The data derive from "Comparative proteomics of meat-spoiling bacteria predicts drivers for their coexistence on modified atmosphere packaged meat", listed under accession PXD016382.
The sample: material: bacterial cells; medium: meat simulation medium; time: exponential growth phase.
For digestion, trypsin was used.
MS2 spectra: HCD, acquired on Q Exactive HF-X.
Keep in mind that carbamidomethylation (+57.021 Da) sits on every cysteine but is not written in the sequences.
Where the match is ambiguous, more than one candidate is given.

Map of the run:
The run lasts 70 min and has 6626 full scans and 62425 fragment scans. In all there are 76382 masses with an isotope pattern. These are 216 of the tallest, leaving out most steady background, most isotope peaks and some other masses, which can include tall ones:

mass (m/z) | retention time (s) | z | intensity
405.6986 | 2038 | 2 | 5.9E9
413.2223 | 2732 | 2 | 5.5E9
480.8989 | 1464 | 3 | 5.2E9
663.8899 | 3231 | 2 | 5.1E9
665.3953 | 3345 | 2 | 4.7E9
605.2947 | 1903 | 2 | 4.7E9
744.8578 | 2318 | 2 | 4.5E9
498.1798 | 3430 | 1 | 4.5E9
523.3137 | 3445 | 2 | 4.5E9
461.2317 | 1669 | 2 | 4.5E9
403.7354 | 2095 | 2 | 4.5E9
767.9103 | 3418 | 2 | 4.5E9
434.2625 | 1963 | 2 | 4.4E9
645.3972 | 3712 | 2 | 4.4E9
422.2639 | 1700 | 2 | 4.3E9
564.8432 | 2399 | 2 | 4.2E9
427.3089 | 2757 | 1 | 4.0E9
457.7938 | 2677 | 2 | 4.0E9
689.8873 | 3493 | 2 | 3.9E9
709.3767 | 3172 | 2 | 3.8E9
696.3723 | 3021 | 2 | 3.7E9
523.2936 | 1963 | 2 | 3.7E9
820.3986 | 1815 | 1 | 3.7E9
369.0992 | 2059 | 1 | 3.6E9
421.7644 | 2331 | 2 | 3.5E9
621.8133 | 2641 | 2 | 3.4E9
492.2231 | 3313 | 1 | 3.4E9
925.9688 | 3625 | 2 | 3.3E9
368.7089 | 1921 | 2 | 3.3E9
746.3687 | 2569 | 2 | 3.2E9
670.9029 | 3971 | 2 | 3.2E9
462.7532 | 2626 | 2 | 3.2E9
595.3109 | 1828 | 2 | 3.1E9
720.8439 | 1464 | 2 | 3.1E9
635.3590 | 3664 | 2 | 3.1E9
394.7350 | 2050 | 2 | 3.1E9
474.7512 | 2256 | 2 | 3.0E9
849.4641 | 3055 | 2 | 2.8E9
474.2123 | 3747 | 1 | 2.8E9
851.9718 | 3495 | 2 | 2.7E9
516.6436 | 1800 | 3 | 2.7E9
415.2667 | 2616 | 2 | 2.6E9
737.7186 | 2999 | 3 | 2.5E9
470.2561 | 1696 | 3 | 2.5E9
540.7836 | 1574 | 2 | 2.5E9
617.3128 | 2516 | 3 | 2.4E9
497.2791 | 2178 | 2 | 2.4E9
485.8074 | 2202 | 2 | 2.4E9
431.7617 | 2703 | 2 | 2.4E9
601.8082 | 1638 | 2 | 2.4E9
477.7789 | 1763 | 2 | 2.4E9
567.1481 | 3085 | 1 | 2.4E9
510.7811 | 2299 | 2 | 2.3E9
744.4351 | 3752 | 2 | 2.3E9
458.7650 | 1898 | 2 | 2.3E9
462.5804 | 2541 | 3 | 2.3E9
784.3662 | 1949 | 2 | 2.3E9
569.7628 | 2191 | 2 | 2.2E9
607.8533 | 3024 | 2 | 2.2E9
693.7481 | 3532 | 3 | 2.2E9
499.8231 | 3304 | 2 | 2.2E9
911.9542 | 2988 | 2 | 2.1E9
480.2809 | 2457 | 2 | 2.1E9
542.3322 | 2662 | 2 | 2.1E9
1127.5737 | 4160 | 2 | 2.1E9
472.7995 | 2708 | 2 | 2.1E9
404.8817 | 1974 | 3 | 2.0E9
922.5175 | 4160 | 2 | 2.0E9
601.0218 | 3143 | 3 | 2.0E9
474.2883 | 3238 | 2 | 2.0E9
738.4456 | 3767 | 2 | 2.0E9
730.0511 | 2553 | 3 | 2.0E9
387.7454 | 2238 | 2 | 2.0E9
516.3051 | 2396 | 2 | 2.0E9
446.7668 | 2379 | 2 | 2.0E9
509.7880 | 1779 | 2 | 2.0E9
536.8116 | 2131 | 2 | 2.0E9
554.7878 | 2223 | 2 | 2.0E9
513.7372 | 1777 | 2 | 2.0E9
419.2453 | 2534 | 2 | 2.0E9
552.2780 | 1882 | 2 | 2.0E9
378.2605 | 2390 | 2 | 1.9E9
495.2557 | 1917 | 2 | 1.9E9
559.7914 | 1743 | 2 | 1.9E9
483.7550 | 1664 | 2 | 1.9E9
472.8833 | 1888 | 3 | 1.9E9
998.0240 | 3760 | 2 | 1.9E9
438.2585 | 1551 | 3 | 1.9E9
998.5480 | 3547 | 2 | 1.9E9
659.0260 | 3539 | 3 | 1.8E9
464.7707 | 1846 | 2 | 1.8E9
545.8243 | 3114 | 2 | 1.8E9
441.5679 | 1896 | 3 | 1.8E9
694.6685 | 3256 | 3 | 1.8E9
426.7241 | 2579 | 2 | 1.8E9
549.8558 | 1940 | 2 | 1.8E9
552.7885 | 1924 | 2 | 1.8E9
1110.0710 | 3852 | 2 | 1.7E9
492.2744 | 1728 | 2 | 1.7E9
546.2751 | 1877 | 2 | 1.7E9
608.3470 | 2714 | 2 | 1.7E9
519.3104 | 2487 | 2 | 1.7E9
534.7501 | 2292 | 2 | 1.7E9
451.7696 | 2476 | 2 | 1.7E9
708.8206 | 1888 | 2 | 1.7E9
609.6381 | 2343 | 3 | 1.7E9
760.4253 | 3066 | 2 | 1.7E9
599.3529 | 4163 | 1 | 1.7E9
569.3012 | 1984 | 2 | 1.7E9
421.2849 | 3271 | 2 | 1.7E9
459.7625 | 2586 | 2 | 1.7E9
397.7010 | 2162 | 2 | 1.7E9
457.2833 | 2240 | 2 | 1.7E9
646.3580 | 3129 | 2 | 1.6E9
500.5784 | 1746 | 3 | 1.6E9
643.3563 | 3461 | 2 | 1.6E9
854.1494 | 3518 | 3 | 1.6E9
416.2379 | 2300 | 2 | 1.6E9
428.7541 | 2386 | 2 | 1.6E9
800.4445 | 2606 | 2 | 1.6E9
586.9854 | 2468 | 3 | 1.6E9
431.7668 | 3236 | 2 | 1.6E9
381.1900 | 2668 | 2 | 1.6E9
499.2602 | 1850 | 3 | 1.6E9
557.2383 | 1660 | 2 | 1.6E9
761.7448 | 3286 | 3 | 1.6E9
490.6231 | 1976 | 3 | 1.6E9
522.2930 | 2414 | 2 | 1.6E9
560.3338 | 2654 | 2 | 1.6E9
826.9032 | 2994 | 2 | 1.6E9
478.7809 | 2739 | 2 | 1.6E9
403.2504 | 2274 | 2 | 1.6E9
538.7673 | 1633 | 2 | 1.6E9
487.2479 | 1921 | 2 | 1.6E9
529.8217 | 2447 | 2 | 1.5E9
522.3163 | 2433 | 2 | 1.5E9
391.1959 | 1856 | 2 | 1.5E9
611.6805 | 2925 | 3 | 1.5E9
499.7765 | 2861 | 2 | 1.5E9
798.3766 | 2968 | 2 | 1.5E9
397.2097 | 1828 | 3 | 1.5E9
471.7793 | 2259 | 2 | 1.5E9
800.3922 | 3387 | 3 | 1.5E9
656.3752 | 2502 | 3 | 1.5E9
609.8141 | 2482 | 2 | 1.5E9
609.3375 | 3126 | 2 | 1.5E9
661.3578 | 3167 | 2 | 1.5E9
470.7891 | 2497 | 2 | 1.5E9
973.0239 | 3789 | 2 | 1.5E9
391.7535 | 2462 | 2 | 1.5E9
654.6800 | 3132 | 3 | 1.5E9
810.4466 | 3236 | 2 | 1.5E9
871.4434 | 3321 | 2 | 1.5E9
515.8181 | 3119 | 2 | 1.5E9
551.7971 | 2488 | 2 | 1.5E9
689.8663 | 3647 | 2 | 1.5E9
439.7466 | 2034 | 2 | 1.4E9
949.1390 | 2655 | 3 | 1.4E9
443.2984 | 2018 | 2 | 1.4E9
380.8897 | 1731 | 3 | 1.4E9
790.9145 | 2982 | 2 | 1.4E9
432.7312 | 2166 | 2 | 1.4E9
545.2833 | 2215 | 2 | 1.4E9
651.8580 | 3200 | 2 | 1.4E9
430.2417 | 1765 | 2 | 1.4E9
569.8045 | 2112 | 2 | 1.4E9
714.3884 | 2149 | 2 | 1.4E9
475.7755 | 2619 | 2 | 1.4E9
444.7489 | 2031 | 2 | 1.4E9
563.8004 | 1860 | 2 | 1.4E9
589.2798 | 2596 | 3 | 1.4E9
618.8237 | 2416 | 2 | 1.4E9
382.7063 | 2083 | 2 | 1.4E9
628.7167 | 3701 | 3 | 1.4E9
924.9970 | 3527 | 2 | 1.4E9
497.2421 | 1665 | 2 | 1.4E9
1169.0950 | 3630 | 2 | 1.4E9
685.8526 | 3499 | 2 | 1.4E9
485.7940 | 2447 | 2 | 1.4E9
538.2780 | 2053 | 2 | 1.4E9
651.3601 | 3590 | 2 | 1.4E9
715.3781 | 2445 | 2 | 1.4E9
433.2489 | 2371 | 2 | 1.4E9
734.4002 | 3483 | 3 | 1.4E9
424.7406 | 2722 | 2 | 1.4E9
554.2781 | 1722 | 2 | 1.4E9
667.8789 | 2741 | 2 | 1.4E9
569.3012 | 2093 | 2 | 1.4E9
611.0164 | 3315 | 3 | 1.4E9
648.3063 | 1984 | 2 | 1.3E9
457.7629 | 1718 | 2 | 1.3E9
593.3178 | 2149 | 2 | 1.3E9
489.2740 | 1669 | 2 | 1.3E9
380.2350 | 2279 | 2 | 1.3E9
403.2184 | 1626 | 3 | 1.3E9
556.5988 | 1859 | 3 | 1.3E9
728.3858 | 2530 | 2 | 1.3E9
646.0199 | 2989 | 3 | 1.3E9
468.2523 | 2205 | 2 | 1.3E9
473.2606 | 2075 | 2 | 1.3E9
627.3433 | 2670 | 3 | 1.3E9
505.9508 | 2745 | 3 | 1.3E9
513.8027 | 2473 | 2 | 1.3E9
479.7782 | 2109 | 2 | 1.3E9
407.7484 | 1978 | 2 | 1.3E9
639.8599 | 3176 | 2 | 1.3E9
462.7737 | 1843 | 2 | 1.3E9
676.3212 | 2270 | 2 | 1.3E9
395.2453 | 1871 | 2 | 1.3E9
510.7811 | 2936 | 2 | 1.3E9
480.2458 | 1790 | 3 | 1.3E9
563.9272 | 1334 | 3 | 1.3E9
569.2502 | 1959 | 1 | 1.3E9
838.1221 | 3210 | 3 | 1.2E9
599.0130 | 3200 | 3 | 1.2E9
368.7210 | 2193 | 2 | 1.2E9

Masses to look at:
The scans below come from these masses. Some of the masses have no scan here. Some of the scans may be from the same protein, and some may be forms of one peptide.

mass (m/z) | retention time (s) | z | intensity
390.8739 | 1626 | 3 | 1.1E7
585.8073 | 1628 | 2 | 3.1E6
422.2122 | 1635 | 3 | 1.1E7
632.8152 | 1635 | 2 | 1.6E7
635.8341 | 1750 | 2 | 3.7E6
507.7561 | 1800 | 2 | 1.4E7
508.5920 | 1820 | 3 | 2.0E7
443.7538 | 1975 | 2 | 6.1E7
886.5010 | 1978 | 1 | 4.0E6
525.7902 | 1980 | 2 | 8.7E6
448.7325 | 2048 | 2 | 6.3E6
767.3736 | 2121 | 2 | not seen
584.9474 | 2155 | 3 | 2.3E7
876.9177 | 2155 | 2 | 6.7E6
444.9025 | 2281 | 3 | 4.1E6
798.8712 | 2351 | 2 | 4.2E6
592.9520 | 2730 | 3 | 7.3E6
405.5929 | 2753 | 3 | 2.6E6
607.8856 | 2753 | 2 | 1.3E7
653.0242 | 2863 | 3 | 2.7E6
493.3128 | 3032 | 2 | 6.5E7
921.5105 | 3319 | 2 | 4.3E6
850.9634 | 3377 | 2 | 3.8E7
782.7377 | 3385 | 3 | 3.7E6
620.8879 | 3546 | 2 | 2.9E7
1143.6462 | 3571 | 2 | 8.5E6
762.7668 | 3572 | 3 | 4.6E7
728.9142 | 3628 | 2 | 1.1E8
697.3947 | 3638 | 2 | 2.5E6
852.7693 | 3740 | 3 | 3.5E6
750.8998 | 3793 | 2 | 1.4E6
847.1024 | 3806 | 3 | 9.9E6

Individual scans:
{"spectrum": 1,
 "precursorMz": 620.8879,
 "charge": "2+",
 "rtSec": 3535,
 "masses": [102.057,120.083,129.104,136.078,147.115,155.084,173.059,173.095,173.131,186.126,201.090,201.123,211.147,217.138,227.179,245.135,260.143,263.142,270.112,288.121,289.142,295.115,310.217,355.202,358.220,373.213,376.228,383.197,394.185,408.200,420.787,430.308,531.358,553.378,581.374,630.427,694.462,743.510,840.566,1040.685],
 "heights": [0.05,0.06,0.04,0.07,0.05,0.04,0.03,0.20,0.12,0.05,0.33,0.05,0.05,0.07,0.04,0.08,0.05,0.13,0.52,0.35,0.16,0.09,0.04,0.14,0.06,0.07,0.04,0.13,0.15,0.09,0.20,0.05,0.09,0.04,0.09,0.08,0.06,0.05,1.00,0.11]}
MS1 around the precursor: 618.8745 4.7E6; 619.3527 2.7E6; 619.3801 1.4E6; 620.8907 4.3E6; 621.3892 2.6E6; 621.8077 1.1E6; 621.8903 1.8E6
Annotated peaks: 102.06 imm E, 129.10 y1-H2O, 147.12 y1, 173.10 a2, 201.09 b2, 211.15 internal-IP, 227.18 internal-LL, 270.11 b3-H2O, 288.12 b3, 310.22 internal-PLV, 383.20 b4-H2O, 420.79 y8++, 430.31 y4, 531.36 y5, 581.37 internal-PLVTGL, 630.43 y6, 743.51 y7, 840.57 y8, 1040.69 y10
Likeliest peptide: AESIPLVTGLLK
Confidence: very strong, 99%
Protein: MgtC/SapB family protein (RAK27_15490, A0AAW9JWP9)

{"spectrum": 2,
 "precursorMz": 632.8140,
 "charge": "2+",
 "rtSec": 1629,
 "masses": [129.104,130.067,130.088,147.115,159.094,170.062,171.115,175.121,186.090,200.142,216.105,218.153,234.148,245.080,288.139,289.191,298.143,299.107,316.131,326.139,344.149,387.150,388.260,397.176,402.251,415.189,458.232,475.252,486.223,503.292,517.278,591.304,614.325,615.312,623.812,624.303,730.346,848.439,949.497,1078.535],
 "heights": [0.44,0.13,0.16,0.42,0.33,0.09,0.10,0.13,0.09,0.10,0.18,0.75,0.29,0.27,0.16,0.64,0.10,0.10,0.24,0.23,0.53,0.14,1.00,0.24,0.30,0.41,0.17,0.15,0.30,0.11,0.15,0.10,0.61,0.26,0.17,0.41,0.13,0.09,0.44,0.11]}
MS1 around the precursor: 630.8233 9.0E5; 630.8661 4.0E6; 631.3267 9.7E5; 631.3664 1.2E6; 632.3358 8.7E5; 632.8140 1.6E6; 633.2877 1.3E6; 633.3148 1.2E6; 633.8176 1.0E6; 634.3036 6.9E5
Annotated peaks: 129.10 y1-H2O, 130.09 y1-NH3, 147.12 y1, 159.09 imm W, 234.15 y2, 288.14 a2, 316.13 b2, 475.25 y8++, 591.30 y5, 623.81 precursor-H2O++, 624.30 precursor-NH3++, 848.44 y7, 949.50 y8, 1078.54 y9
Likeliest peptide: WETEKEEVSK
Confidence: very strong, 99%
Protein: Chaperone protein ClpB (clpB, A0AAW9JUB3)

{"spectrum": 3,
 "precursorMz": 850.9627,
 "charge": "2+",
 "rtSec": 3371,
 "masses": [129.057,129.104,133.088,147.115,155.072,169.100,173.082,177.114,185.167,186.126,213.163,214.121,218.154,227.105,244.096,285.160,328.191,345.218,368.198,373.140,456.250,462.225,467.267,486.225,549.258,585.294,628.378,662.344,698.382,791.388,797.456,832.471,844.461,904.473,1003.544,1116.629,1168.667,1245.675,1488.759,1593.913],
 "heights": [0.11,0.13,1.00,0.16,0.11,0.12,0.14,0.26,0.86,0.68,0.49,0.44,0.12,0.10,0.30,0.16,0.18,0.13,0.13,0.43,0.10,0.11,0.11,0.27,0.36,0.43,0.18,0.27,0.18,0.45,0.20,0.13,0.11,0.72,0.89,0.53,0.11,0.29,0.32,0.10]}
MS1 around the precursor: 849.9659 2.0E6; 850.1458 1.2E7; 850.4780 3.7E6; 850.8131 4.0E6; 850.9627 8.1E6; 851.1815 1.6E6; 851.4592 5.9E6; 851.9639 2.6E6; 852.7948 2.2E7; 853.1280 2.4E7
Annotated peaks: 129.10 y1-H2O, 147.12 y1, 185.17 a2, 213.16 b2, 218.15 y2, 244.10 internal-DQ, 328.19 b3, 373.14 internal-DQE, 456.25 b4, 462.23 y4, 486.23 internal-DQEI, 549.26 y5, 585.29 b5, 662.34 y6, 698.38 b6, 791.39 y7, 797.46 b7, 904.47 y8, 1003.54 y9, 1116.63 y10, 1245.68 y11, 1488.76 y13
Likeliest peptide: LVDQEIVLEISDEAK
Confidence: very strong, 99%
Protein: Chaperone protein ClpB (clpB, A0AAW9JUB3)

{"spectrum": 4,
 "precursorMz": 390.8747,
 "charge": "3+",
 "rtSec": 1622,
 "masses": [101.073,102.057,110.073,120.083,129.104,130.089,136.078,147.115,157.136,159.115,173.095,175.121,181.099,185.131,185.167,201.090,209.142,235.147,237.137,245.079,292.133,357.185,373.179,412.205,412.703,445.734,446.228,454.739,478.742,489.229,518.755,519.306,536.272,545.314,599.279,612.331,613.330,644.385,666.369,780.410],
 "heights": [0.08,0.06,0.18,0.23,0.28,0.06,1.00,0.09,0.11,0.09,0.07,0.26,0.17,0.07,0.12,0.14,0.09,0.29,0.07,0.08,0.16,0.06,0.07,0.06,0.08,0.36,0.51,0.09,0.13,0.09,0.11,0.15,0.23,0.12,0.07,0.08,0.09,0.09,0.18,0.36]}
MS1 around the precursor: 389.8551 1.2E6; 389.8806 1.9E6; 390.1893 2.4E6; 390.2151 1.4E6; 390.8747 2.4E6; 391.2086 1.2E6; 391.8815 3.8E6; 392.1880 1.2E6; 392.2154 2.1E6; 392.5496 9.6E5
Annotated peaks: 101.07 imm Q, 102.06 imm E, 120.08 imm F, 136.08 imm Y, 175.12 y1, 235.15 a2, 292.13 internal-YQ, 445.73 y7-H2O++, 446.23 y7-NH3++, 454.74 y7++, 536.27 y8++, 666.37 y5, 780.41 y6
Likeliest peptide: VYQNFESKR
Confidence: very strong, 99%
Protein: MgtC/SapB family protein (RAK27_15490, A0AAW9JWP9)

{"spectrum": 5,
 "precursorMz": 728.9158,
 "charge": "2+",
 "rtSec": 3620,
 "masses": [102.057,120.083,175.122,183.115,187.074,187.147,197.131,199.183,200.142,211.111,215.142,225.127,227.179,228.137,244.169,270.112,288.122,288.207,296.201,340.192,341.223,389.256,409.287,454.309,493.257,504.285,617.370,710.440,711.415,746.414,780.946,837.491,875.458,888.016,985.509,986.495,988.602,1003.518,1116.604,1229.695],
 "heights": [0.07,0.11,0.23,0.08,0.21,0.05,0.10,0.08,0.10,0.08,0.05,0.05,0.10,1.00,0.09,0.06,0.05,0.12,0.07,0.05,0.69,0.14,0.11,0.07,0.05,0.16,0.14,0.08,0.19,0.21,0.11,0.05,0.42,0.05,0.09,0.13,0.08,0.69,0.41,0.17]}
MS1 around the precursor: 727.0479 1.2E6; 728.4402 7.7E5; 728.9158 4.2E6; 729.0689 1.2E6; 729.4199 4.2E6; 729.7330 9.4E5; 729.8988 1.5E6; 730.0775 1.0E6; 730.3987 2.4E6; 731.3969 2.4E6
Annotated peaks: 102.06 imm E, 175.12 y1, 199.18 internal-LL-CO, 200.14 a2, 211.11 b2-NH3, 227.18 internal-LL, 228.14 b2, 288.21 y2, 341.22 b3, 454.31 b4, 493.26 y8-H2O++, 504.29 y4, 617.37 y5, 711.42 b6, 746.41 y6, 875.46 y7, 985.51 y8-H2O, 986.50 y8-NH3, 1003.52 y8, 1116.60 y9, 1229.70 y10
Likeliest peptide: LNLLQEELSELR
Confidence: very strong, 99%
Protein: Chaperone protein ClpB (clpB, A0AAW9JUB3)

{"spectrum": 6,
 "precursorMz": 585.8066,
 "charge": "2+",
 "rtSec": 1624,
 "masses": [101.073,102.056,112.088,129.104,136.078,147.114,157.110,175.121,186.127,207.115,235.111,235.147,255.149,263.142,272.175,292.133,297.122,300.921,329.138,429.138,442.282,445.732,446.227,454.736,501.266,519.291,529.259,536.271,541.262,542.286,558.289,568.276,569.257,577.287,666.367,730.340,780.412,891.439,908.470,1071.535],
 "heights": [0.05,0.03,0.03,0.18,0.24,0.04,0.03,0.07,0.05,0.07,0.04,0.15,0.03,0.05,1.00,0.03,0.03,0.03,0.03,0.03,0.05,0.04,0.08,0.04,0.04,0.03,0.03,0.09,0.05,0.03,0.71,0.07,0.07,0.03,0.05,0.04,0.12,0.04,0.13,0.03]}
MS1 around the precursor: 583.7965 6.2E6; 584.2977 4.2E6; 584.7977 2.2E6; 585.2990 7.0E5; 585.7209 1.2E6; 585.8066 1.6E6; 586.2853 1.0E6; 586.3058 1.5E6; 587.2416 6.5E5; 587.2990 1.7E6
Same neutral mass as scan 4, at another charge and at about the same time. Recurring here: that scan's y1, y5, y6, y7++ and y8++.
Annotated peaks: 101.07 imm Q, 102.06 imm E, 112.09 imm R-NH3, 136.08 imm Y, 157.11 y1-H2O, 175.12 y1, 235.15 a2, 263.14 b2, 445.73 y7-H2O++, 446.23 y7-NH3++, 454.74 y7++, 519.29 y4, 536.27 y8++, 577.29 precursor-NH3++, 666.37 y5, 780.41 y6, 891.44 y7-NH3, 908.47 y7, 1071.54 y8
Likeliest peptide: VYQNFESKR
Confidence: very strong, 99%
Protein: MgtC/SapB family protein (RAK27_15490, A0AAW9JWP9)

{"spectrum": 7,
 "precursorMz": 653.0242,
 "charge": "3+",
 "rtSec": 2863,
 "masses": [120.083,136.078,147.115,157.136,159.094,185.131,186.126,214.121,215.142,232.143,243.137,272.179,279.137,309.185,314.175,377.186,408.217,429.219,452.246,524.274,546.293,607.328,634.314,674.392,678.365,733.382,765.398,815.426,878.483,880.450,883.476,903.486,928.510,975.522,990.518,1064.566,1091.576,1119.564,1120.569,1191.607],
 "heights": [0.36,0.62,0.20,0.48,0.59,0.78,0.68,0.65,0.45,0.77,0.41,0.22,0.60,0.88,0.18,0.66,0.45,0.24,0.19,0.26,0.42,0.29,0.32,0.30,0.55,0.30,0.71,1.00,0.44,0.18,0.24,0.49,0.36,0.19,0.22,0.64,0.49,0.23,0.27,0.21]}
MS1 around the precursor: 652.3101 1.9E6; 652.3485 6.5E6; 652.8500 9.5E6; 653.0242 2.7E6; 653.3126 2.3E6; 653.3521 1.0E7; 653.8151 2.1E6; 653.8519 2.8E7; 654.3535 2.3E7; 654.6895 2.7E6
Annotated peaks: 185.13 b3++, 674.39 y6, 883.48 b8, 975.52 y9
Likeliest peptide: RVIGQEEAVDSVTDAVIR
Confidence: weak, 60%
Could also be: something unlisted [weak, 40%]
Protein: Chaperone protein ClpB (clpB, A0AAW9JUB3), if the peptide is right

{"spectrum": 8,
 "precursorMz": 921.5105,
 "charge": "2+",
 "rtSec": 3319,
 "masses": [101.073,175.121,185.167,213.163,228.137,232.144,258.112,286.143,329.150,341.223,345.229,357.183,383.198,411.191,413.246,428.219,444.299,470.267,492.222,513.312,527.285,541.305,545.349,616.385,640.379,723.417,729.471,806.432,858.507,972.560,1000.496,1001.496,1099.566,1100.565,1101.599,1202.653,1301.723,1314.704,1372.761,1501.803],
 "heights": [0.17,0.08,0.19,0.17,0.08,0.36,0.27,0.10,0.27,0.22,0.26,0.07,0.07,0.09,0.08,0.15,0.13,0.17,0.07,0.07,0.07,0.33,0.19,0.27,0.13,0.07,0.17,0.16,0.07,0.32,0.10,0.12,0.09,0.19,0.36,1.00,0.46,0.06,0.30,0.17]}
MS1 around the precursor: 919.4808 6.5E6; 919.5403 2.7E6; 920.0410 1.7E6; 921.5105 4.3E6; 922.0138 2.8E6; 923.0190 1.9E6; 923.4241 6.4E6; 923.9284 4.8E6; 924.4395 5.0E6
Annotated peaks: 101.07 imm Q, 175.12 y1, 185.17 a2, 213.16 b2, 228.14 internal-VQ, 232.14 y2, 258.11 internal-QE, 329.15 internal-QEA, 341.22 b3, 345.23 y3, 357.18 internal-VQE, 428.22 internal-VQEA, 444.30 y4, 470.27 b4, 513.31 a5, 541.31 b5, 545.35 y5, 616.39 y6, 640.38 b6, 723.42 b7-H2O, 729.47 y7, 806.43 y15-H2O++, 972.56 y9, 1101.60 y10, 1202.65 y11, 1301.72 y12, 1372.76 y13, 1501.80 y14
Likeliest peptide: LVQEAVTENEIATVIGR
Confidence: very strong, 99%
Protein: Chaperone protein ClpB (clpB, A0AAW9JUB3)

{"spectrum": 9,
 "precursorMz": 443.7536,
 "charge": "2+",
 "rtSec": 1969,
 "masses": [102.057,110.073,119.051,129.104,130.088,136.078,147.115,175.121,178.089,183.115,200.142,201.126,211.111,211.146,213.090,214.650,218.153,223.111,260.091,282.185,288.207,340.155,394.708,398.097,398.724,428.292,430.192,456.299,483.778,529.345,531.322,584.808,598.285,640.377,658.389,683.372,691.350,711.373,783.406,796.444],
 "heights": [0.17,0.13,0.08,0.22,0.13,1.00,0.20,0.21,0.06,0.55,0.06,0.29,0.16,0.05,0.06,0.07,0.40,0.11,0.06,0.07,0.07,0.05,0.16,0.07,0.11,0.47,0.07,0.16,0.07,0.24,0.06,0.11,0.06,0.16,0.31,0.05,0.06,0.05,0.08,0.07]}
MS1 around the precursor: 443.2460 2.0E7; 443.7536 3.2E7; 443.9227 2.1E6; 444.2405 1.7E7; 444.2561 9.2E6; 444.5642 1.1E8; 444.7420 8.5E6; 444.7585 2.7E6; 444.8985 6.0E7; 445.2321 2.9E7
Annotated peaks: 102.06 a1, 129.10 y1-H2O, 130.09 y1-NH3, 147.12 y1, 200.14 y2-H2O, 201.13 a2, 211.11 b2-H2O, 214.65 y4++, 218.15 y2, 282.19 internal-PLA, 340.16 b3-H2O, 428.29 y4, 529.35 y5, 640.38 y6-H2O, 658.39 y6
Likeliest peptide: EVETPLAK
Confidence: very strong, 99%
Protein: Chaperone protein ClpB (clpB, A0AAW9JUB3)

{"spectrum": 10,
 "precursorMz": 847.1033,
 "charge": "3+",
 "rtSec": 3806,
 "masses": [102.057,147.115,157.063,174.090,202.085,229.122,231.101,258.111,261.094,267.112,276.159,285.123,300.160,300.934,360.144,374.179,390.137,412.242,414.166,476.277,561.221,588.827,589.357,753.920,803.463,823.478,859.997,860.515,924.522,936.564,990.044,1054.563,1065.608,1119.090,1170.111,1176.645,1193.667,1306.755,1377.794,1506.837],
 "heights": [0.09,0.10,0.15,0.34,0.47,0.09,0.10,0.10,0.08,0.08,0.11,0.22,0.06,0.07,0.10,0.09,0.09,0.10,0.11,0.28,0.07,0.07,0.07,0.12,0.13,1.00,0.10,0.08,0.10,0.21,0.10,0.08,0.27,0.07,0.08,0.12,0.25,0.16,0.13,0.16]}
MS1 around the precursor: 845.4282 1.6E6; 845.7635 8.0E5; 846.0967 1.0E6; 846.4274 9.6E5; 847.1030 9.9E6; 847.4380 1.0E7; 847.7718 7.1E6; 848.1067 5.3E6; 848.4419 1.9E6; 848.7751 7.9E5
Annotated peaks: 102.06 imm E, 147.12 y1, 174.09 a2, 202.09 b2, 229.12 internal-VE, 231.10 internal-TE, 258.11 internal-QE, 261.09 internal-EM, 276.16 y2, 285.12 b3-H2O, 300.16 internal-VEA, 360.14 internal-TEE, 374.18 internal-MEL, 390.14 internal-EEM, 412.24 y7++, 414.17 b4-H2O, 476.28 y4, 561.22 b5, 588.83 y10-NH3++, 753.92 y13++, 803.46 y14++, 823.48 y7, 860.00 y15++, 924.52 y16++, 936.56 y8, 990.04 y17++, 1054.56 y18++, 1065.61 y9, 1119.09 y19++, 1176.65 y10-NH3, 1193.67 y10, 1306.76 y11, 1377.79 y12, 1506.84 y13
Likeliest peptide: NSTEEMELVEALQEIPHITVEK
Confidence: very strong, 99%
Protein: MgtC/SapB family protein (RAK27_15490, A0AAW9JWP9)

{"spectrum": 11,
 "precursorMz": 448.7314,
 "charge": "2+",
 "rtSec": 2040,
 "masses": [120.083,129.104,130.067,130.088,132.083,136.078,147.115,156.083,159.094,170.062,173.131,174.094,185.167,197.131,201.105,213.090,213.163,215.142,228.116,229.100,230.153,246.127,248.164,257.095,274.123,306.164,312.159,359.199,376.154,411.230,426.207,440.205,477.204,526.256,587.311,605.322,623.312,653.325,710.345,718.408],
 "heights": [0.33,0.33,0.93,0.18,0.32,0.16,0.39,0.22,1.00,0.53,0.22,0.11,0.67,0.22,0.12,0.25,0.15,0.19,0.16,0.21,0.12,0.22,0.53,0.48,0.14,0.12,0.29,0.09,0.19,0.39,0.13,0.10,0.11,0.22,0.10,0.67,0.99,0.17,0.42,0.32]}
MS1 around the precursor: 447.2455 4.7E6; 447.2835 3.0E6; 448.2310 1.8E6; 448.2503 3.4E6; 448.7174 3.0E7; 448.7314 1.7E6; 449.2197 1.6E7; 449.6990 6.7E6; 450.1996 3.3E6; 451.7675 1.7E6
Annotated peaks: 120.08 imm F, 130.09 y1-NH3, 147.12 y1, 215.14 a2, 230.15 y2-H2O, 248.16 y2, 359.20 y3-H2O, 653.33 y5
Likeliest peptide: EIFEETK as its M+1 isotope
Confidence: weak, 55%
Could also be: something unlisted [weak, 45%]
Protein: MgtC/SapB family protein (RAK27_15490, A0AAW9JWP9), if the peptide is right

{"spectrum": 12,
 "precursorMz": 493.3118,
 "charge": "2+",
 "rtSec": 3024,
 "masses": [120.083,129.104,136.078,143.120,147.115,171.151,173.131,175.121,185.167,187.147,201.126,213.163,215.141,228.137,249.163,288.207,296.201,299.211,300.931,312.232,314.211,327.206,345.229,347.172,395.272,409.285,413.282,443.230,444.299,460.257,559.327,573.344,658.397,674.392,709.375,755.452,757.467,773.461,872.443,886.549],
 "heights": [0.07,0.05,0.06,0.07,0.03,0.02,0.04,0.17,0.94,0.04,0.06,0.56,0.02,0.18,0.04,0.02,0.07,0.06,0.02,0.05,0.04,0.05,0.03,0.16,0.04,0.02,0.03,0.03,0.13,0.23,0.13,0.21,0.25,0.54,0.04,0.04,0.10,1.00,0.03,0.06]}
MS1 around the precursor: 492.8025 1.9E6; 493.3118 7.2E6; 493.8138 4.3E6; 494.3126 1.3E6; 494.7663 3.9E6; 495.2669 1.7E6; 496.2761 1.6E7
Annotated peaks: 173.13 internal-VT-CO, 175.12 y1, 185.17 a2, 187.15 internal-TL-CO, 201.13 internal-VT, 213.16 b2, 215.14 internal-TL, 296.20 internal-IVT-H2O, 312.23 b3, 314.21 internal-IVT, 347.17 y3, 395.27 b4-H2O, 413.28 b4, 443.23 y4-NH3, 460.26 y4, 573.34 y5, 674.39 y6, 755.45 y7-H2O, 773.46 y7, 886.55 y8
Likeliest peptide: VIVTLLGDR
Confidence: very strong, 99%
Protein: Chaperone protein ClpB (clpB, A0AAW9JUB3)
Probable second peptide in the scan: GGLVVDVGIR/2 at m/z 492.80, with 228.14 b3, 288.21 y2, 327.21 b4, 345.23 y3, 444.30 y4, 559.33 y5, 658.40 y6, 757.47 y7

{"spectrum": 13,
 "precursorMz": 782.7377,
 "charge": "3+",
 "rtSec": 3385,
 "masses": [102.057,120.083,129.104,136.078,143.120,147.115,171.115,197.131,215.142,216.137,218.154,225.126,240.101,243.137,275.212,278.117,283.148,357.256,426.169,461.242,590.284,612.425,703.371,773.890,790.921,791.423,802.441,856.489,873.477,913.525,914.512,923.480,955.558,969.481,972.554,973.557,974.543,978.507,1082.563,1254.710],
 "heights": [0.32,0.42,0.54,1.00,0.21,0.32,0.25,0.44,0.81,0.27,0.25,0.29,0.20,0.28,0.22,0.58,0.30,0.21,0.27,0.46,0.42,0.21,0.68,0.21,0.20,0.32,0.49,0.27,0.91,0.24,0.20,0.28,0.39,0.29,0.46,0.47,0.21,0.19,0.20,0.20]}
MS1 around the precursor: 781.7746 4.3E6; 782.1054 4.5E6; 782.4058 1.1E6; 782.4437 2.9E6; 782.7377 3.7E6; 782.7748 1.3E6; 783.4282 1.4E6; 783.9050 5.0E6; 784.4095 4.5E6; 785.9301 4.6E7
Annotated peaks: 102.06 a1, 129.10 y1-H2O, 136.08 imm Y, 147.12 y1, 215.14 a2, 225.13 b2-H2O, 243.14 b2, 275.21 y2, 790.92 y13++, 791.42 y13++ isotope, 955.56 y8-NH3
Likeliest peptide: ELEQTYYQTESILENLDKK as its M+2 isotope
Confidence: strong, 85%
Could also be: something unlisted [very weak, 15%]
Protein: Phage prohead protease, HK97 family (BN424_pb0003, A0A1Z5AXE2)

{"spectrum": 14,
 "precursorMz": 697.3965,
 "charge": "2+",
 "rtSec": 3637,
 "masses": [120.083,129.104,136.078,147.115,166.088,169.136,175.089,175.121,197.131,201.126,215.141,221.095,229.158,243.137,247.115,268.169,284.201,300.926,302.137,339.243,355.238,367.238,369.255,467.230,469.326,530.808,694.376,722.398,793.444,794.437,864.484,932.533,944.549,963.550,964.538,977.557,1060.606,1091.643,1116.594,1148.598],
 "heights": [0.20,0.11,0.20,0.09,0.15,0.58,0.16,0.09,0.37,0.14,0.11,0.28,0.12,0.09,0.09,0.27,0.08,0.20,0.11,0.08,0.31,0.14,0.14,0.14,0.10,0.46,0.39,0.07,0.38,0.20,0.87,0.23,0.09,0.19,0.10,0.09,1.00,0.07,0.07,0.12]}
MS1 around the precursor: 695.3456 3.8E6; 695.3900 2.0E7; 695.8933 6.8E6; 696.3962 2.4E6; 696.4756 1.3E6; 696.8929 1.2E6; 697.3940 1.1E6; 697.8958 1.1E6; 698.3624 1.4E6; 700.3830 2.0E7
Annotated peaks: 136.08 imm Y, 169.14 internal-PV-CO, 175.12 y1, 197.13 internal-PV, 221.10 b2, 268.17 internal-GIP, 367.24 internal-GIPV, 530.81 y9++, 694.38 y5, 793.44 y6, 864.48 y7, 963.55 y8, 1060.61 y9
Likeliest peptide: YGIPVAVYAWVR
Confidence: very strong, 99%
Protein: GH25 family lysozyme (RAK27_16715, A0AAW9JUR5)

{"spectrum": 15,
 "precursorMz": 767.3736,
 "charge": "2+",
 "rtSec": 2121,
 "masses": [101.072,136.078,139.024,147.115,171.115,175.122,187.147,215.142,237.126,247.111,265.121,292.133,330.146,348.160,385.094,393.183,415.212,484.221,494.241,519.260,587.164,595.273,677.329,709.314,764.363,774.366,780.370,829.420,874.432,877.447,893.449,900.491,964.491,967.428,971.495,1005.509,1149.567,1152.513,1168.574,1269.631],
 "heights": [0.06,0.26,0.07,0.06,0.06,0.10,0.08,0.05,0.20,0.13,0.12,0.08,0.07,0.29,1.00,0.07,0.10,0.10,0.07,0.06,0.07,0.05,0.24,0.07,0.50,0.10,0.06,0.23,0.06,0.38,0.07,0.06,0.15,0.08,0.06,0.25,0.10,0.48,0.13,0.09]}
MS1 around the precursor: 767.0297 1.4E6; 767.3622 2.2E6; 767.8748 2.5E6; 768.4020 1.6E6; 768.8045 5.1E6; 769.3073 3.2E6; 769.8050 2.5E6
Annotated peaks: 101.07 imm Q, 136.08 imm Y, 175.12 y1, 237.13 a2, 247.11 b2-H2O, 265.12 b2, 292.13 internal-YQ, 348.16 b3-H2O, 393.18 internal-TYQ, 519.26 y4, 677.33 y6, 764.36 y7, 877.45 y8, 1005.51 y9, 1168.57 y10, 1269.63 y11
Likeliest peptide: YTTYQLSGTSQER
Confidence: very strong, 99%
Protein: Phage prohead protease, HK97 family (BN424_pb0003, A0A1Z5AXE2)

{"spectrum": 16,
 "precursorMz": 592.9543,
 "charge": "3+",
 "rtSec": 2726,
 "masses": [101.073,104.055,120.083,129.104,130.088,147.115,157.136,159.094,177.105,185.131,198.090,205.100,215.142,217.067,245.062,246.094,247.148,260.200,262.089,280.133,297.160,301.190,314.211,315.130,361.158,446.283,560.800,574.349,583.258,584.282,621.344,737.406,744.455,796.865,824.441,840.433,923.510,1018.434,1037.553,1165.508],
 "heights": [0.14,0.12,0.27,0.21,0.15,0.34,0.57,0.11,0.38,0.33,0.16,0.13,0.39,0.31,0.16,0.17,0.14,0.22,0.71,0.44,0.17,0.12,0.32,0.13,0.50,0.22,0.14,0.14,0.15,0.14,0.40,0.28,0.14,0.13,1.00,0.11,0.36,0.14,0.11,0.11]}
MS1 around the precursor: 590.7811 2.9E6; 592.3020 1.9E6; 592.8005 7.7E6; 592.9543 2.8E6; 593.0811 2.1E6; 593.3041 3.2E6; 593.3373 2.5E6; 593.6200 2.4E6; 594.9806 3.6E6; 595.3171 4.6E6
Annotated peaks: 104.06 imm M, 120.08 imm F, 157.14 a2, 185.13 b2, 583.26 y9++, 796.87 y13++, 1018.43 y8, 1165.51 y9
Likeliest peptide: ALAENLFDSEEHM(+15.99)VR
Confidence: weak, 60%
Could also be: something unlisted [weak, 40%]
Protein: Chaperone protein ClpB (clpB, A0AAW9JUB3), if the peptide is right
Probable second peptide in the scan: M(+15.99)NVSYQWLK/2 at m/z 592.80, with 147.12 y1, 260.20 y2, 262.09 b2, 361.16 b3, 446.28 y3, 737.41 y5, 824.44 y6, 923.51 y7, 1037.55 y8

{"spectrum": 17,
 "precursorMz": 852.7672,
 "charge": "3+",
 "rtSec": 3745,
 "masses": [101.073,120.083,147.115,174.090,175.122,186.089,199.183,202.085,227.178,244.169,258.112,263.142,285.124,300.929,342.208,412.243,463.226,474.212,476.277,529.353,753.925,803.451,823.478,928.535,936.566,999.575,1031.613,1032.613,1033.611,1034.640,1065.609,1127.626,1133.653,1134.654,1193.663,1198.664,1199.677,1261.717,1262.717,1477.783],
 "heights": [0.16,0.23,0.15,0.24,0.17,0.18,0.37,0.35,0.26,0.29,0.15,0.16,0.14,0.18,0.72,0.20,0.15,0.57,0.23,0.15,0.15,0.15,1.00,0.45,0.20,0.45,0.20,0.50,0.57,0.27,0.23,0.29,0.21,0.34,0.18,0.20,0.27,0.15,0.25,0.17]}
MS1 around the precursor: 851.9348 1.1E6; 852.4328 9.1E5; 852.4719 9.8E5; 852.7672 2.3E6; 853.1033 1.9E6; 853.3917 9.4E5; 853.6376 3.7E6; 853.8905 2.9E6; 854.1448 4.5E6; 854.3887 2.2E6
Annotated peaks: 101.07 imm Q, 147.12 y1, 174.09 a2, 202.09 b2, 285.12 b3-H2O, 342.21 internal-ELV, 412.24 y7++, 476.28 y4, 753.93 y13++, 803.45 y14++, 823.48 y7, 936.57 y8, 1065.61 y9, 1193.66 y10
Likeliest peptide: NSTEEM(+15.99)ELVEALQEIPHITVEK as its M+1 isotope
Confidence: strong, 90%
Protein: MgtC/SapB family protein (RAK27_15490, A0AAW9JWP9)

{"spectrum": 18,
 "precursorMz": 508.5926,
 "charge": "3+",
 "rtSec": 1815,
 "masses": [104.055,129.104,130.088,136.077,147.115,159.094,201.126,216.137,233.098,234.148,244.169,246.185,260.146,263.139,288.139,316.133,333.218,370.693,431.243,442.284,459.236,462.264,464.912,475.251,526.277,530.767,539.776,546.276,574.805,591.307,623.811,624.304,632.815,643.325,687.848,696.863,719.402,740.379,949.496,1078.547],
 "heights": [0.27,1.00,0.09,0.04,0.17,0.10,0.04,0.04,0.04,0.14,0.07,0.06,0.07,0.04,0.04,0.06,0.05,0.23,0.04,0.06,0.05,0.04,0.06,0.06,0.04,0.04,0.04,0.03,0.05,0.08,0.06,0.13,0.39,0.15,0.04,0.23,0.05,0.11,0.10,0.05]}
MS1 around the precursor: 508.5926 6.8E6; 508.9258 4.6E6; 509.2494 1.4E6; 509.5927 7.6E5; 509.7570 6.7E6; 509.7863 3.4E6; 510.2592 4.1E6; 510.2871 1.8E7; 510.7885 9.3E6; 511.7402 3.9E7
Compared with scan 2, this peptide measures about 259.14 Da heavier. The peaks in common include scan 2's y1, y2, y5, y8, y8++ and y9.
Annotated peaks: 104.06 imm M, 129.10 y1-H2O, 130.09 y1-NH3, 147.12 y1, 159.09 imm W, 216.14 y2-H2O, 234.15 y2, 260.15 b2, 288.14 b4++, 316.13 internal-WE, 333.22 y3, 462.26 y4, 464.91 y11+++, 475.25 y8++, 530.77 y9-H2O++, 539.78 y9++, 591.31 y5, 623.81 y10-H2O++, 624.30 y10-NH3++, 632.82 y10++, 696.86 y11++, 719.40 y6, 949.50 y8, 1078.55 y9
Likeliest peptide: MKWETEKEEVSK
Confidence: very strong, 99%
Protein: Chaperone protein ClpB (clpB, A0AAW9JUB3)

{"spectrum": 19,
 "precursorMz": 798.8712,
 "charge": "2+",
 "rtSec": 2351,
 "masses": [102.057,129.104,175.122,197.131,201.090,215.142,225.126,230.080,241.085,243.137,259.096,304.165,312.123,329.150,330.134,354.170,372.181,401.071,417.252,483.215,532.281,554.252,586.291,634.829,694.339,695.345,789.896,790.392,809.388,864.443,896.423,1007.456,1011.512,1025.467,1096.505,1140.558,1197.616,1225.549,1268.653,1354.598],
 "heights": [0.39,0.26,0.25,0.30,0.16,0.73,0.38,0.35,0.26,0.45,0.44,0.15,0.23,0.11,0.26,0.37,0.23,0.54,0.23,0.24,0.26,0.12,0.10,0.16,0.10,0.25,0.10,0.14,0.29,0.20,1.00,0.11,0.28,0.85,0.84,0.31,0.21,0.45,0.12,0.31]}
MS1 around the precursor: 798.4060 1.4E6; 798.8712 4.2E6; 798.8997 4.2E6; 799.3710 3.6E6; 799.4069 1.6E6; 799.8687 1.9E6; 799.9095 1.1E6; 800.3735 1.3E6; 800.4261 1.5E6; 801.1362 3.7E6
Annotated peaks: 102.06 a1, 175.12 y1, 201.09 internal-EA, 215.14 a2, 225.13 b2-H2O, 241.09 internal-EE-H2O, 243.14 b2, 259.10 internal-EE, 304.17 y2, 312.12 internal-EEA-H2O, 330.13 internal-EEA, 354.17 b3-H2O, 372.18 b3, 417.25 y3, 483.22 b4-H2O, 532.28 y4, 554.25 b5-H2O, 695.35 y5, 809.39 y6, 896.42 y7, 1007.46 y8-H2O, 1025.47 y8, 1096.51 y9, 1225.55 y10, 1354.60 y11
Likeliest peptide: ELEEAESNYDLER
Confidence: strong, 90%
Protein: Chaperone protein ClpB (clpB, A0AAW9JUB3)
Probable second peptide in the scan: DNVKEFGLYNQNR/2 at m/z 798.90, with 230.08 b2, 329.15 b3, 586.29 b5, 694.34 y5, 864.44 y7, 1011.51 y8, 1140.56 y9, 1268.65 y10

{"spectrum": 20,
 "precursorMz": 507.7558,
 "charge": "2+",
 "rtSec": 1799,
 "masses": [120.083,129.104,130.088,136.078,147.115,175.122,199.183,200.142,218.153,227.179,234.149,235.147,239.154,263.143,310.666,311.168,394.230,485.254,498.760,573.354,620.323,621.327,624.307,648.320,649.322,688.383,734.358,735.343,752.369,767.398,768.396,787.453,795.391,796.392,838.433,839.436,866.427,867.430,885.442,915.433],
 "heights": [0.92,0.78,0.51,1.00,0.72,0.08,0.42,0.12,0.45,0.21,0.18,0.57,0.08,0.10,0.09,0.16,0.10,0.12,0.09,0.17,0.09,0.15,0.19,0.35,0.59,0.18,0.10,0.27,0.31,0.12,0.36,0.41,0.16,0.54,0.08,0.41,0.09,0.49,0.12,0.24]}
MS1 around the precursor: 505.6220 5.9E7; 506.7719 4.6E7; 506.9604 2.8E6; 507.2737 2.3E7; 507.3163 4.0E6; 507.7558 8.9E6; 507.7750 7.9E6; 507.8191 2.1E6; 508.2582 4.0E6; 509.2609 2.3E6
Relative to scan 6, this peptide measures about 156.10 Da lighter. Shared peaks include scan 6's b2. Shifted by that mass: scan 6's y6 to 624.31 (y5 here), y7 to 752.37 (y6 here), y8 to 915.43 (y7 here).
Annotated peaks: 120.08 imm F, 129.10 y1-H2O, 130.09 y1-NH3, 136.08 imm Y, 147.12 y1, 234.15 y2, 235.15 a2, 263.14 b2, 624.31 y5, 734.36 y6-H2O, 735.34 y6-NH3, 752.37 y6, 915.43 y7
Likeliest peptide: VYQNFESK
Confidence: very strong, 99%
Protein: MgtC/SapB family protein (RAK27_15490, A0AAW9JWP9)
Probable second peptide in the scan: VRDNYFAK/2 at m/z 506.77, with 218.15 y2, 485.25 b4, 648.32 b5, 795.39 b6, 866.43 b7

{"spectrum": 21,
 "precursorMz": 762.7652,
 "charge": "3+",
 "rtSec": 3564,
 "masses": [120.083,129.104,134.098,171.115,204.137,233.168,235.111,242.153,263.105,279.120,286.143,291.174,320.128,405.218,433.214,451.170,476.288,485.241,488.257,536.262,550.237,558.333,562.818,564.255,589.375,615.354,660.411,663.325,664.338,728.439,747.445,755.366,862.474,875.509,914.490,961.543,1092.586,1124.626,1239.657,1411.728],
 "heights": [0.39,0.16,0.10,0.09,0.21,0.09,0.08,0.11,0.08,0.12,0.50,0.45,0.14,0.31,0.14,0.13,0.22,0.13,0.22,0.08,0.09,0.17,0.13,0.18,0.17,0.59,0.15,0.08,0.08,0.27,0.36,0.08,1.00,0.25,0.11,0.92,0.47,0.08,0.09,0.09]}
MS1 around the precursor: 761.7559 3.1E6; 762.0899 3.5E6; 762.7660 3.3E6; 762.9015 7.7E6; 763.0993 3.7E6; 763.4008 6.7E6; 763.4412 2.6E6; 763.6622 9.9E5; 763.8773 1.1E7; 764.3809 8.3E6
Annotated peaks: 120.08 imm F, 129.10 y1-H2O, 204.14 y2, 242.15 b3, 405.22 internal-LGSF, 485.24 b5, 558.33 y6, 615.35 y7, 728.44 y8, 875.51 y9
Likeliest peptide: AGLQDPSKPLGSFLFLGPTGVGK
Confidence: strong, 90%
Protein: Chaperone protein ClpB (clpB, A0AAW9JUB3)
Probable second peptide in the scan: LGDFMVDSALSTLR/2 at m/z 762.90, with 171.12 b2, 286.14 b3, 433.21 b4, 476.29 y4, 564.26 b5, 589.38 y5, 660.41 y6, 663.33 b6, 747.45 y7, 862.47 y8, 961.54 y9, 1092.59 y10, 1239.66 y11

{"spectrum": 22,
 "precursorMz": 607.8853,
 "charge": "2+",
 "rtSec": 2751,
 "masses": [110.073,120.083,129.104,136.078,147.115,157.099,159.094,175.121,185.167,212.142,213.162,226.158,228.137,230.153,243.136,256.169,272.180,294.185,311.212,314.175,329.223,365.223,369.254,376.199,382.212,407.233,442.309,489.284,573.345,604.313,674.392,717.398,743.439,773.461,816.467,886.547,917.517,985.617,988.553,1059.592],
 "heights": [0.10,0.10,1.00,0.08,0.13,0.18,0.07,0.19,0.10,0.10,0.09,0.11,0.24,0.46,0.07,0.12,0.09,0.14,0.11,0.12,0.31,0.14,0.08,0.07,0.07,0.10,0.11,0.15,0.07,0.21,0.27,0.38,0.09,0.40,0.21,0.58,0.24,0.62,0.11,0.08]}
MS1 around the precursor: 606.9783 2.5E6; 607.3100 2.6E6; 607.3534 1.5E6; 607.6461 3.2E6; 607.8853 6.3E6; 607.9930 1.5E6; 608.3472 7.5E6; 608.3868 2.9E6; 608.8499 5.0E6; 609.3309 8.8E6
Relative to scan 12, this peptide measures about 229.15 Da heavier. The peaks in common include scan 12's y1, y5, y6, y7 and y8. Shifted by that mass: that scan's b2 to 442.31 (b4 here).
Annotated peaks: 175.12 y1, 185.17 internal-VI-CO, 212.14 b2-H2O, 213.16 internal-VI, 230.15 b2, 311.21 b3-H2O, 329.22 b3, 369.25 b7-H2O++, 442.31 b4, 573.35 y5, 674.39 y6, 773.46 y7, 886.55 y8, 985.62 y9
Likeliest peptide: TKVIVTLLGDR
Confidence: very strong, 99%
Protein: Chaperone protein ClpB (clpB, A0AAW9JUB3)
Probable second peptide in the scan: GVAATVIDISNR/2 at m/z 608.35, with 157.10 b2, 228.14 b3, 376.20 y3, 489.28 y4, 604.31 y5, 717.40 y6, 816.47 y7, 917.52 y8, 988.55 y9, 1059.59 y10

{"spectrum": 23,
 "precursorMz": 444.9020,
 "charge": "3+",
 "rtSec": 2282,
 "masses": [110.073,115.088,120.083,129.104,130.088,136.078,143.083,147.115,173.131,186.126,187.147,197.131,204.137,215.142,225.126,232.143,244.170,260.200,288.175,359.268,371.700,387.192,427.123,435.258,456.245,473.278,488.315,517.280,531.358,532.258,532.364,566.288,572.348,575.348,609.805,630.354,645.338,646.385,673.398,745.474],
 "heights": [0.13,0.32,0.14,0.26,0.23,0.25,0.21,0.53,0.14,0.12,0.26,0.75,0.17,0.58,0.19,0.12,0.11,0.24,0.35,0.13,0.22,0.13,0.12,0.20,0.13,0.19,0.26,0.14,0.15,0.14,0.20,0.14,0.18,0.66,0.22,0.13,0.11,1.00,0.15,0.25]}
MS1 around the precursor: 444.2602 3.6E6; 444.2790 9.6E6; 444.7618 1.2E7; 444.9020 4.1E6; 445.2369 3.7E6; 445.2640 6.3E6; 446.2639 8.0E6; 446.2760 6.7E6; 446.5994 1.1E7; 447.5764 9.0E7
Annotated peaks: 110.07 imm H, 136.08 imm Y, 173.13 a2, 456.25 y8++, 517.28 y4, 566.29 y10++, 609.81 y11++
Likeliest peptide: LSGYSGHLDLNR as its M+1 isotope
Confidence: strong, 90%
Protein: GH25 family lysozyme (RAK27_16715, A0AAW9JUR5)

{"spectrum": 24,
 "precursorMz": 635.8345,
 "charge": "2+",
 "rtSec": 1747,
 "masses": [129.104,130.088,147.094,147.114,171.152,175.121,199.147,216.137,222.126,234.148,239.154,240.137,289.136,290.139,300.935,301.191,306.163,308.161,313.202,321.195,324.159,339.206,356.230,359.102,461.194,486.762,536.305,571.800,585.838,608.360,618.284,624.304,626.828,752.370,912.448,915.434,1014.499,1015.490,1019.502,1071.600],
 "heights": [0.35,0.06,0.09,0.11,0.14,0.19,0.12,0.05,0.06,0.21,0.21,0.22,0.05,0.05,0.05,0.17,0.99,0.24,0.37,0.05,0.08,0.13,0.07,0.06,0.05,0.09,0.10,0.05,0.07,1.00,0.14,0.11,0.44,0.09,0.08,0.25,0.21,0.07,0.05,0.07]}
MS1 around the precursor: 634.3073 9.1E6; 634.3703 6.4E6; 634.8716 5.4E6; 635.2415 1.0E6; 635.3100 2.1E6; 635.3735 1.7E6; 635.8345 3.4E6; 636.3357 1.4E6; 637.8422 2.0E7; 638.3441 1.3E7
Relative to scan 20, the neutral mass is about 256.16 Da heavier. Shared peaks include scan 20's y1, y2, y5, y6 and y7.
Annotated peaks: 129.10 y1-H2O, 130.09 y1-NH3, 147.11 y1, 216.14 y2-H2O, 234.15 y2, 239.15 b2-H2O, 240.14 b2-NH3, 339.21 b3-NH3, 356.23 b3, 571.80 y9++, 624.30 y5, 626.83 precursor-H2O++, 752.37 y6, 915.43 y7, 1014.50 y8, 1019.50 b8-H2O
Likeliest peptide: QKVYQNFESK
Confidence: very strong, 99%
Protein: MgtC/SapB family protein (RAK27_15490, A0AAW9JWP9)

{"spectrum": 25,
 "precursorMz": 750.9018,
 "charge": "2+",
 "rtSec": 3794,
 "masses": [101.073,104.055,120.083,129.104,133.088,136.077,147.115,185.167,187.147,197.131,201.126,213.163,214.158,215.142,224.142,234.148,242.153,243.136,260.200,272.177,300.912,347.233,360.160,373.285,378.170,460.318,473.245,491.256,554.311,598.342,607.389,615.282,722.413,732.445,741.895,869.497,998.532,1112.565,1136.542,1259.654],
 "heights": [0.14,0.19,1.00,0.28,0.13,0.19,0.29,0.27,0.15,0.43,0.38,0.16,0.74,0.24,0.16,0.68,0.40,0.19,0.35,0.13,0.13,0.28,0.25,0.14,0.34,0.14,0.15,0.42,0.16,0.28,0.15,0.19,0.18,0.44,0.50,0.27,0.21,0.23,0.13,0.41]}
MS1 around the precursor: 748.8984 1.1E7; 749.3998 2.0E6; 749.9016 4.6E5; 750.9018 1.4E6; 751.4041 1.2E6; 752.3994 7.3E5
Annotated peaks: 101.07 a1, 120.08 imm F, 129.10 y1-H2O, 147.12 y1, 201.13 internal-IS, 214.16 a2, 224.14 b2-H2O, 234.15 y2, 242.15 b2, 347.23 y3, 460.32 y4, 491.26 y8-NH3++, 607.39 y5, 615.28 b5-NH3, 722.41 y6, 741.90 precursor-H2O++, 869.50 y7, 998.53 y8, 1112.57 y9, 1259.65 y10
Likeliest peptide: QLFNEFDFLISK
Confidence: very strong, 99%
Protein: Phage prohead protease, HK97 family (BN424_pb0003, A0A1Z5AXE2)

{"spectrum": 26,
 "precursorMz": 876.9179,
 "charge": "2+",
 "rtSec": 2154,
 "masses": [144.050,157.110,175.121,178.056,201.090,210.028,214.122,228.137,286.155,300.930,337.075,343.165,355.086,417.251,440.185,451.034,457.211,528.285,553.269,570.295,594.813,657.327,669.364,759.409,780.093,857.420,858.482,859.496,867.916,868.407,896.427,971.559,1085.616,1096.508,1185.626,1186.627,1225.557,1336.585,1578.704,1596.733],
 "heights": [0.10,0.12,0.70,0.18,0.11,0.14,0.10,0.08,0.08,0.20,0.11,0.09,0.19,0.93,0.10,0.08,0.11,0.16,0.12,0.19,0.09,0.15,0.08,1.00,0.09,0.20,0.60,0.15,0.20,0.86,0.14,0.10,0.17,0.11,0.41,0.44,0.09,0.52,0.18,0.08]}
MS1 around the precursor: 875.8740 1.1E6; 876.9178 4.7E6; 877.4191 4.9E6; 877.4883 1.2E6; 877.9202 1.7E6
Against scan 19, this peptide measures about 156.09 Da heavier. Recurring here: that scan's y1, y3, y7, y9 and y10. Moved by the same mass: that scan's b3 to 528.29 (b4 here).
Annotated peaks: 157.11 y1-H2O, 175.12 y1, 201.09 internal-EA, 286.16 b2, 417.25 y3, 528.29 b4, 657.33 b5, 857.42 b7, 867.92 precursor-H2O++, 868.41 precursor-NH3++, 896.43 y7, 1096.51 y9, 1225.56 y10, 1336.59 b11, 1578.70 b13, 1596.73 y13
Likeliest peptide: RELEEAESNYDLER
Confidence: very strong, 99%
Protein: Chaperone protein ClpB (clpB, A0AAW9JUB3)

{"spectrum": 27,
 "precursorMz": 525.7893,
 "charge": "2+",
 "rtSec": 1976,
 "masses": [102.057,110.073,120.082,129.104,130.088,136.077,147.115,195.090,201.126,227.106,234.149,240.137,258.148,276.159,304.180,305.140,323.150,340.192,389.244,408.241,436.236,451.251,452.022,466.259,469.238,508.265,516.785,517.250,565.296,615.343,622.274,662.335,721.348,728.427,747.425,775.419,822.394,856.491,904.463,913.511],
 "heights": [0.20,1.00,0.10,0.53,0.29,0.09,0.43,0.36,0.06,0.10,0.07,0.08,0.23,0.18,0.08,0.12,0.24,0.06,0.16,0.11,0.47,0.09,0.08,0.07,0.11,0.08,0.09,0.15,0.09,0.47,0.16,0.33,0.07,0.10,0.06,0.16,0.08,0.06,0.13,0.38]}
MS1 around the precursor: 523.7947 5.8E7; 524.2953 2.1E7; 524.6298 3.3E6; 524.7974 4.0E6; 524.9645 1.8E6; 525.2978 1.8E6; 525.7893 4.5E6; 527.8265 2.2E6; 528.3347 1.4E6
Annotated peaks: 102.06 imm E, 110.07 imm H, 129.10 y1-H2O, 130.09 y1-NH3, 147.12 y1, 195.09 b2, 227.11 internal-PE, 258.15 y2-H2O, 276.16 y2, 305.14 b3-H2O, 323.15 b3, 340.19 internal-IPE, 389.24 y3, 408.24 a4, 436.24 b4, 469.24 internal-PELE, 516.79 precursor-H2O++, 615.34 y5, 662.34 b6, 728.43 y6, 747.43 a7, 775.42 b7, 856.49 y7, 904.46 b8, 913.51 y8
Likeliest peptide: HGQIPELEK
Confidence: very strong, 99%
Protein: Chaperone protein ClpB (clpB, A0AAW9JUB3)

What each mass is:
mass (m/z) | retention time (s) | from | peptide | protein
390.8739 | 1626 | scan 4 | VYQNFESKR | MgtC/SapB family protein (A0AAW9JWP9)
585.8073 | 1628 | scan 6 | VYQNFESKR | MgtC/SapB family protein (A0AAW9JWP9)
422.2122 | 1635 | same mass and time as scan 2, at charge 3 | WETEKEEVSK | clpB
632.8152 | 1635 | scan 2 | WETEKEEVSK | clpB
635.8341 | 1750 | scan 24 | QKVYQNFESK | MgtC/SapB family protein (A0AAW9JWP9)
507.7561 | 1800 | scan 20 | VYQNFESK | MgtC/SapB family protein (A0AAW9JWP9)
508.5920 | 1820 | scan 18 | MKWETEKEEVSK | clpB
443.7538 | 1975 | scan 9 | EVETPLAK | clpB
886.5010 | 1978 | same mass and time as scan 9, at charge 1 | EVETPLAK | clpB
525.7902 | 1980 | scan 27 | HGQIPELEK | clpB
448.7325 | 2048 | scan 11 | EIFEETK as its M+1 isotope (uncertain) | MgtC/SapB family protein (A0AAW9JWP9), if the peptide is right
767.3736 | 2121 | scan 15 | YTTYQLSGTSQER | Phage prohead protease, HK97 family (A0A1Z5AXE2)
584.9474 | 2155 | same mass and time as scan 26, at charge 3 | RELEEAESNYDLER | clpB
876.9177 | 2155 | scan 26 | RELEEAESNYDLER | clpB
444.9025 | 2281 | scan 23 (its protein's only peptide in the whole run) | LSGYSGHLDLNR as its M+1 isotope | GH25 family lysozyme (A0AAW9JUR5) (rests on one peptide)
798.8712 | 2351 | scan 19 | ELEEAESNYDLER | clpB
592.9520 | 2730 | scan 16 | ALAENLFDSEEHM(+15.99)VR (uncertain) | clpB, if the peptide is right
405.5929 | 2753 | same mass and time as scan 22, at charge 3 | TKVIVTLLGDR | clpB
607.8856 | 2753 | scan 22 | TKVIVTLLGDR | clpB
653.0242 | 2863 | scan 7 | RVIGQEEAVDSVTDAVIR (uncertain) | clpB, if the peptide is right
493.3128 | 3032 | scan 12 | VIVTLLGDR | clpB
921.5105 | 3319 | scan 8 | LVQEAVTENEIATVIGR | clpB
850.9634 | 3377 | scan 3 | LVDQEIVLEISDEAK | clpB
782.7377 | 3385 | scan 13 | ELEQTYYQTESILENLDKK as its M+2 isotope | Phage prohead protease, HK97 family (A0A1Z5AXE2)
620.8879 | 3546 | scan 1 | AESIPLVTGLLK | MgtC/SapB family protein (A0AAW9JWP9)
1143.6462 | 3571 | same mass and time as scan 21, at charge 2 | AGLQDPSKPLGSFLFLGPTGVGK | clpB
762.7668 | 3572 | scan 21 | AGLQDPSKPLGSFLFLGPTGVGK | clpB
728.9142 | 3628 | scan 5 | LNLLQEELSELR | clpB
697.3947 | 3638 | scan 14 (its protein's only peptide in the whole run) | YGIPVAVYAWVR | GH25 family lysozyme (A0AAW9JUR5) (rests on one peptide)
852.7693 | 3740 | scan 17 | NSTEEM(+15.99)ELVEALQEIPHITVEK as its M+1 isotope | MgtC/SapB family protein (A0AAW9JWP9)
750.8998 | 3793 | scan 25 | QLFNEFDFLISK | Phage prohead protease, HK97 family (A0A1Z5AXE2)
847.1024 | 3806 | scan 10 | NSTEEMELVEALQEIPHITVEK | MgtC/SapB family protein (A0AAW9JWP9)

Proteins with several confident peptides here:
- Scans 1, 4, 6, 10, 17, 20 and 24: 5 peptides of MgtC/SapB family protein (RAK27_15490, A0AAW9JWP9). These scans cover residues 157-168, 171-181 and 200-221 of its 223 residues. Scan 11 may belong here too.
- Scans 2, 3, 5, 8, 9, 12, 18, 19, 21, 22, 26 and 27: 12 peptides of Chaperone protein ClpB (clpB, A0AAW9JUB3). These scans cover residues 443-454, 462-473, 486-499, 505-513, 532-548, 595-617, 794-808, 832-839 and 850-860 of its 872 residues. Scans 7 and 16 may belong here too.
- Scans 13, 15 and 25: 3 peptides of Phage prohead protease, HK97 family (BN424_pb0003, A0A1Z5AXE2). These scans cover residues 223-235, 389-400 and 414-432 of its 503 residues.
- Scans 14 and 23: 2 peptides of GH25 family lysozyme (RAK27_16715, A0AAW9JUR5). These scans cover residues 53-64 and 174-185 of its 331 residues.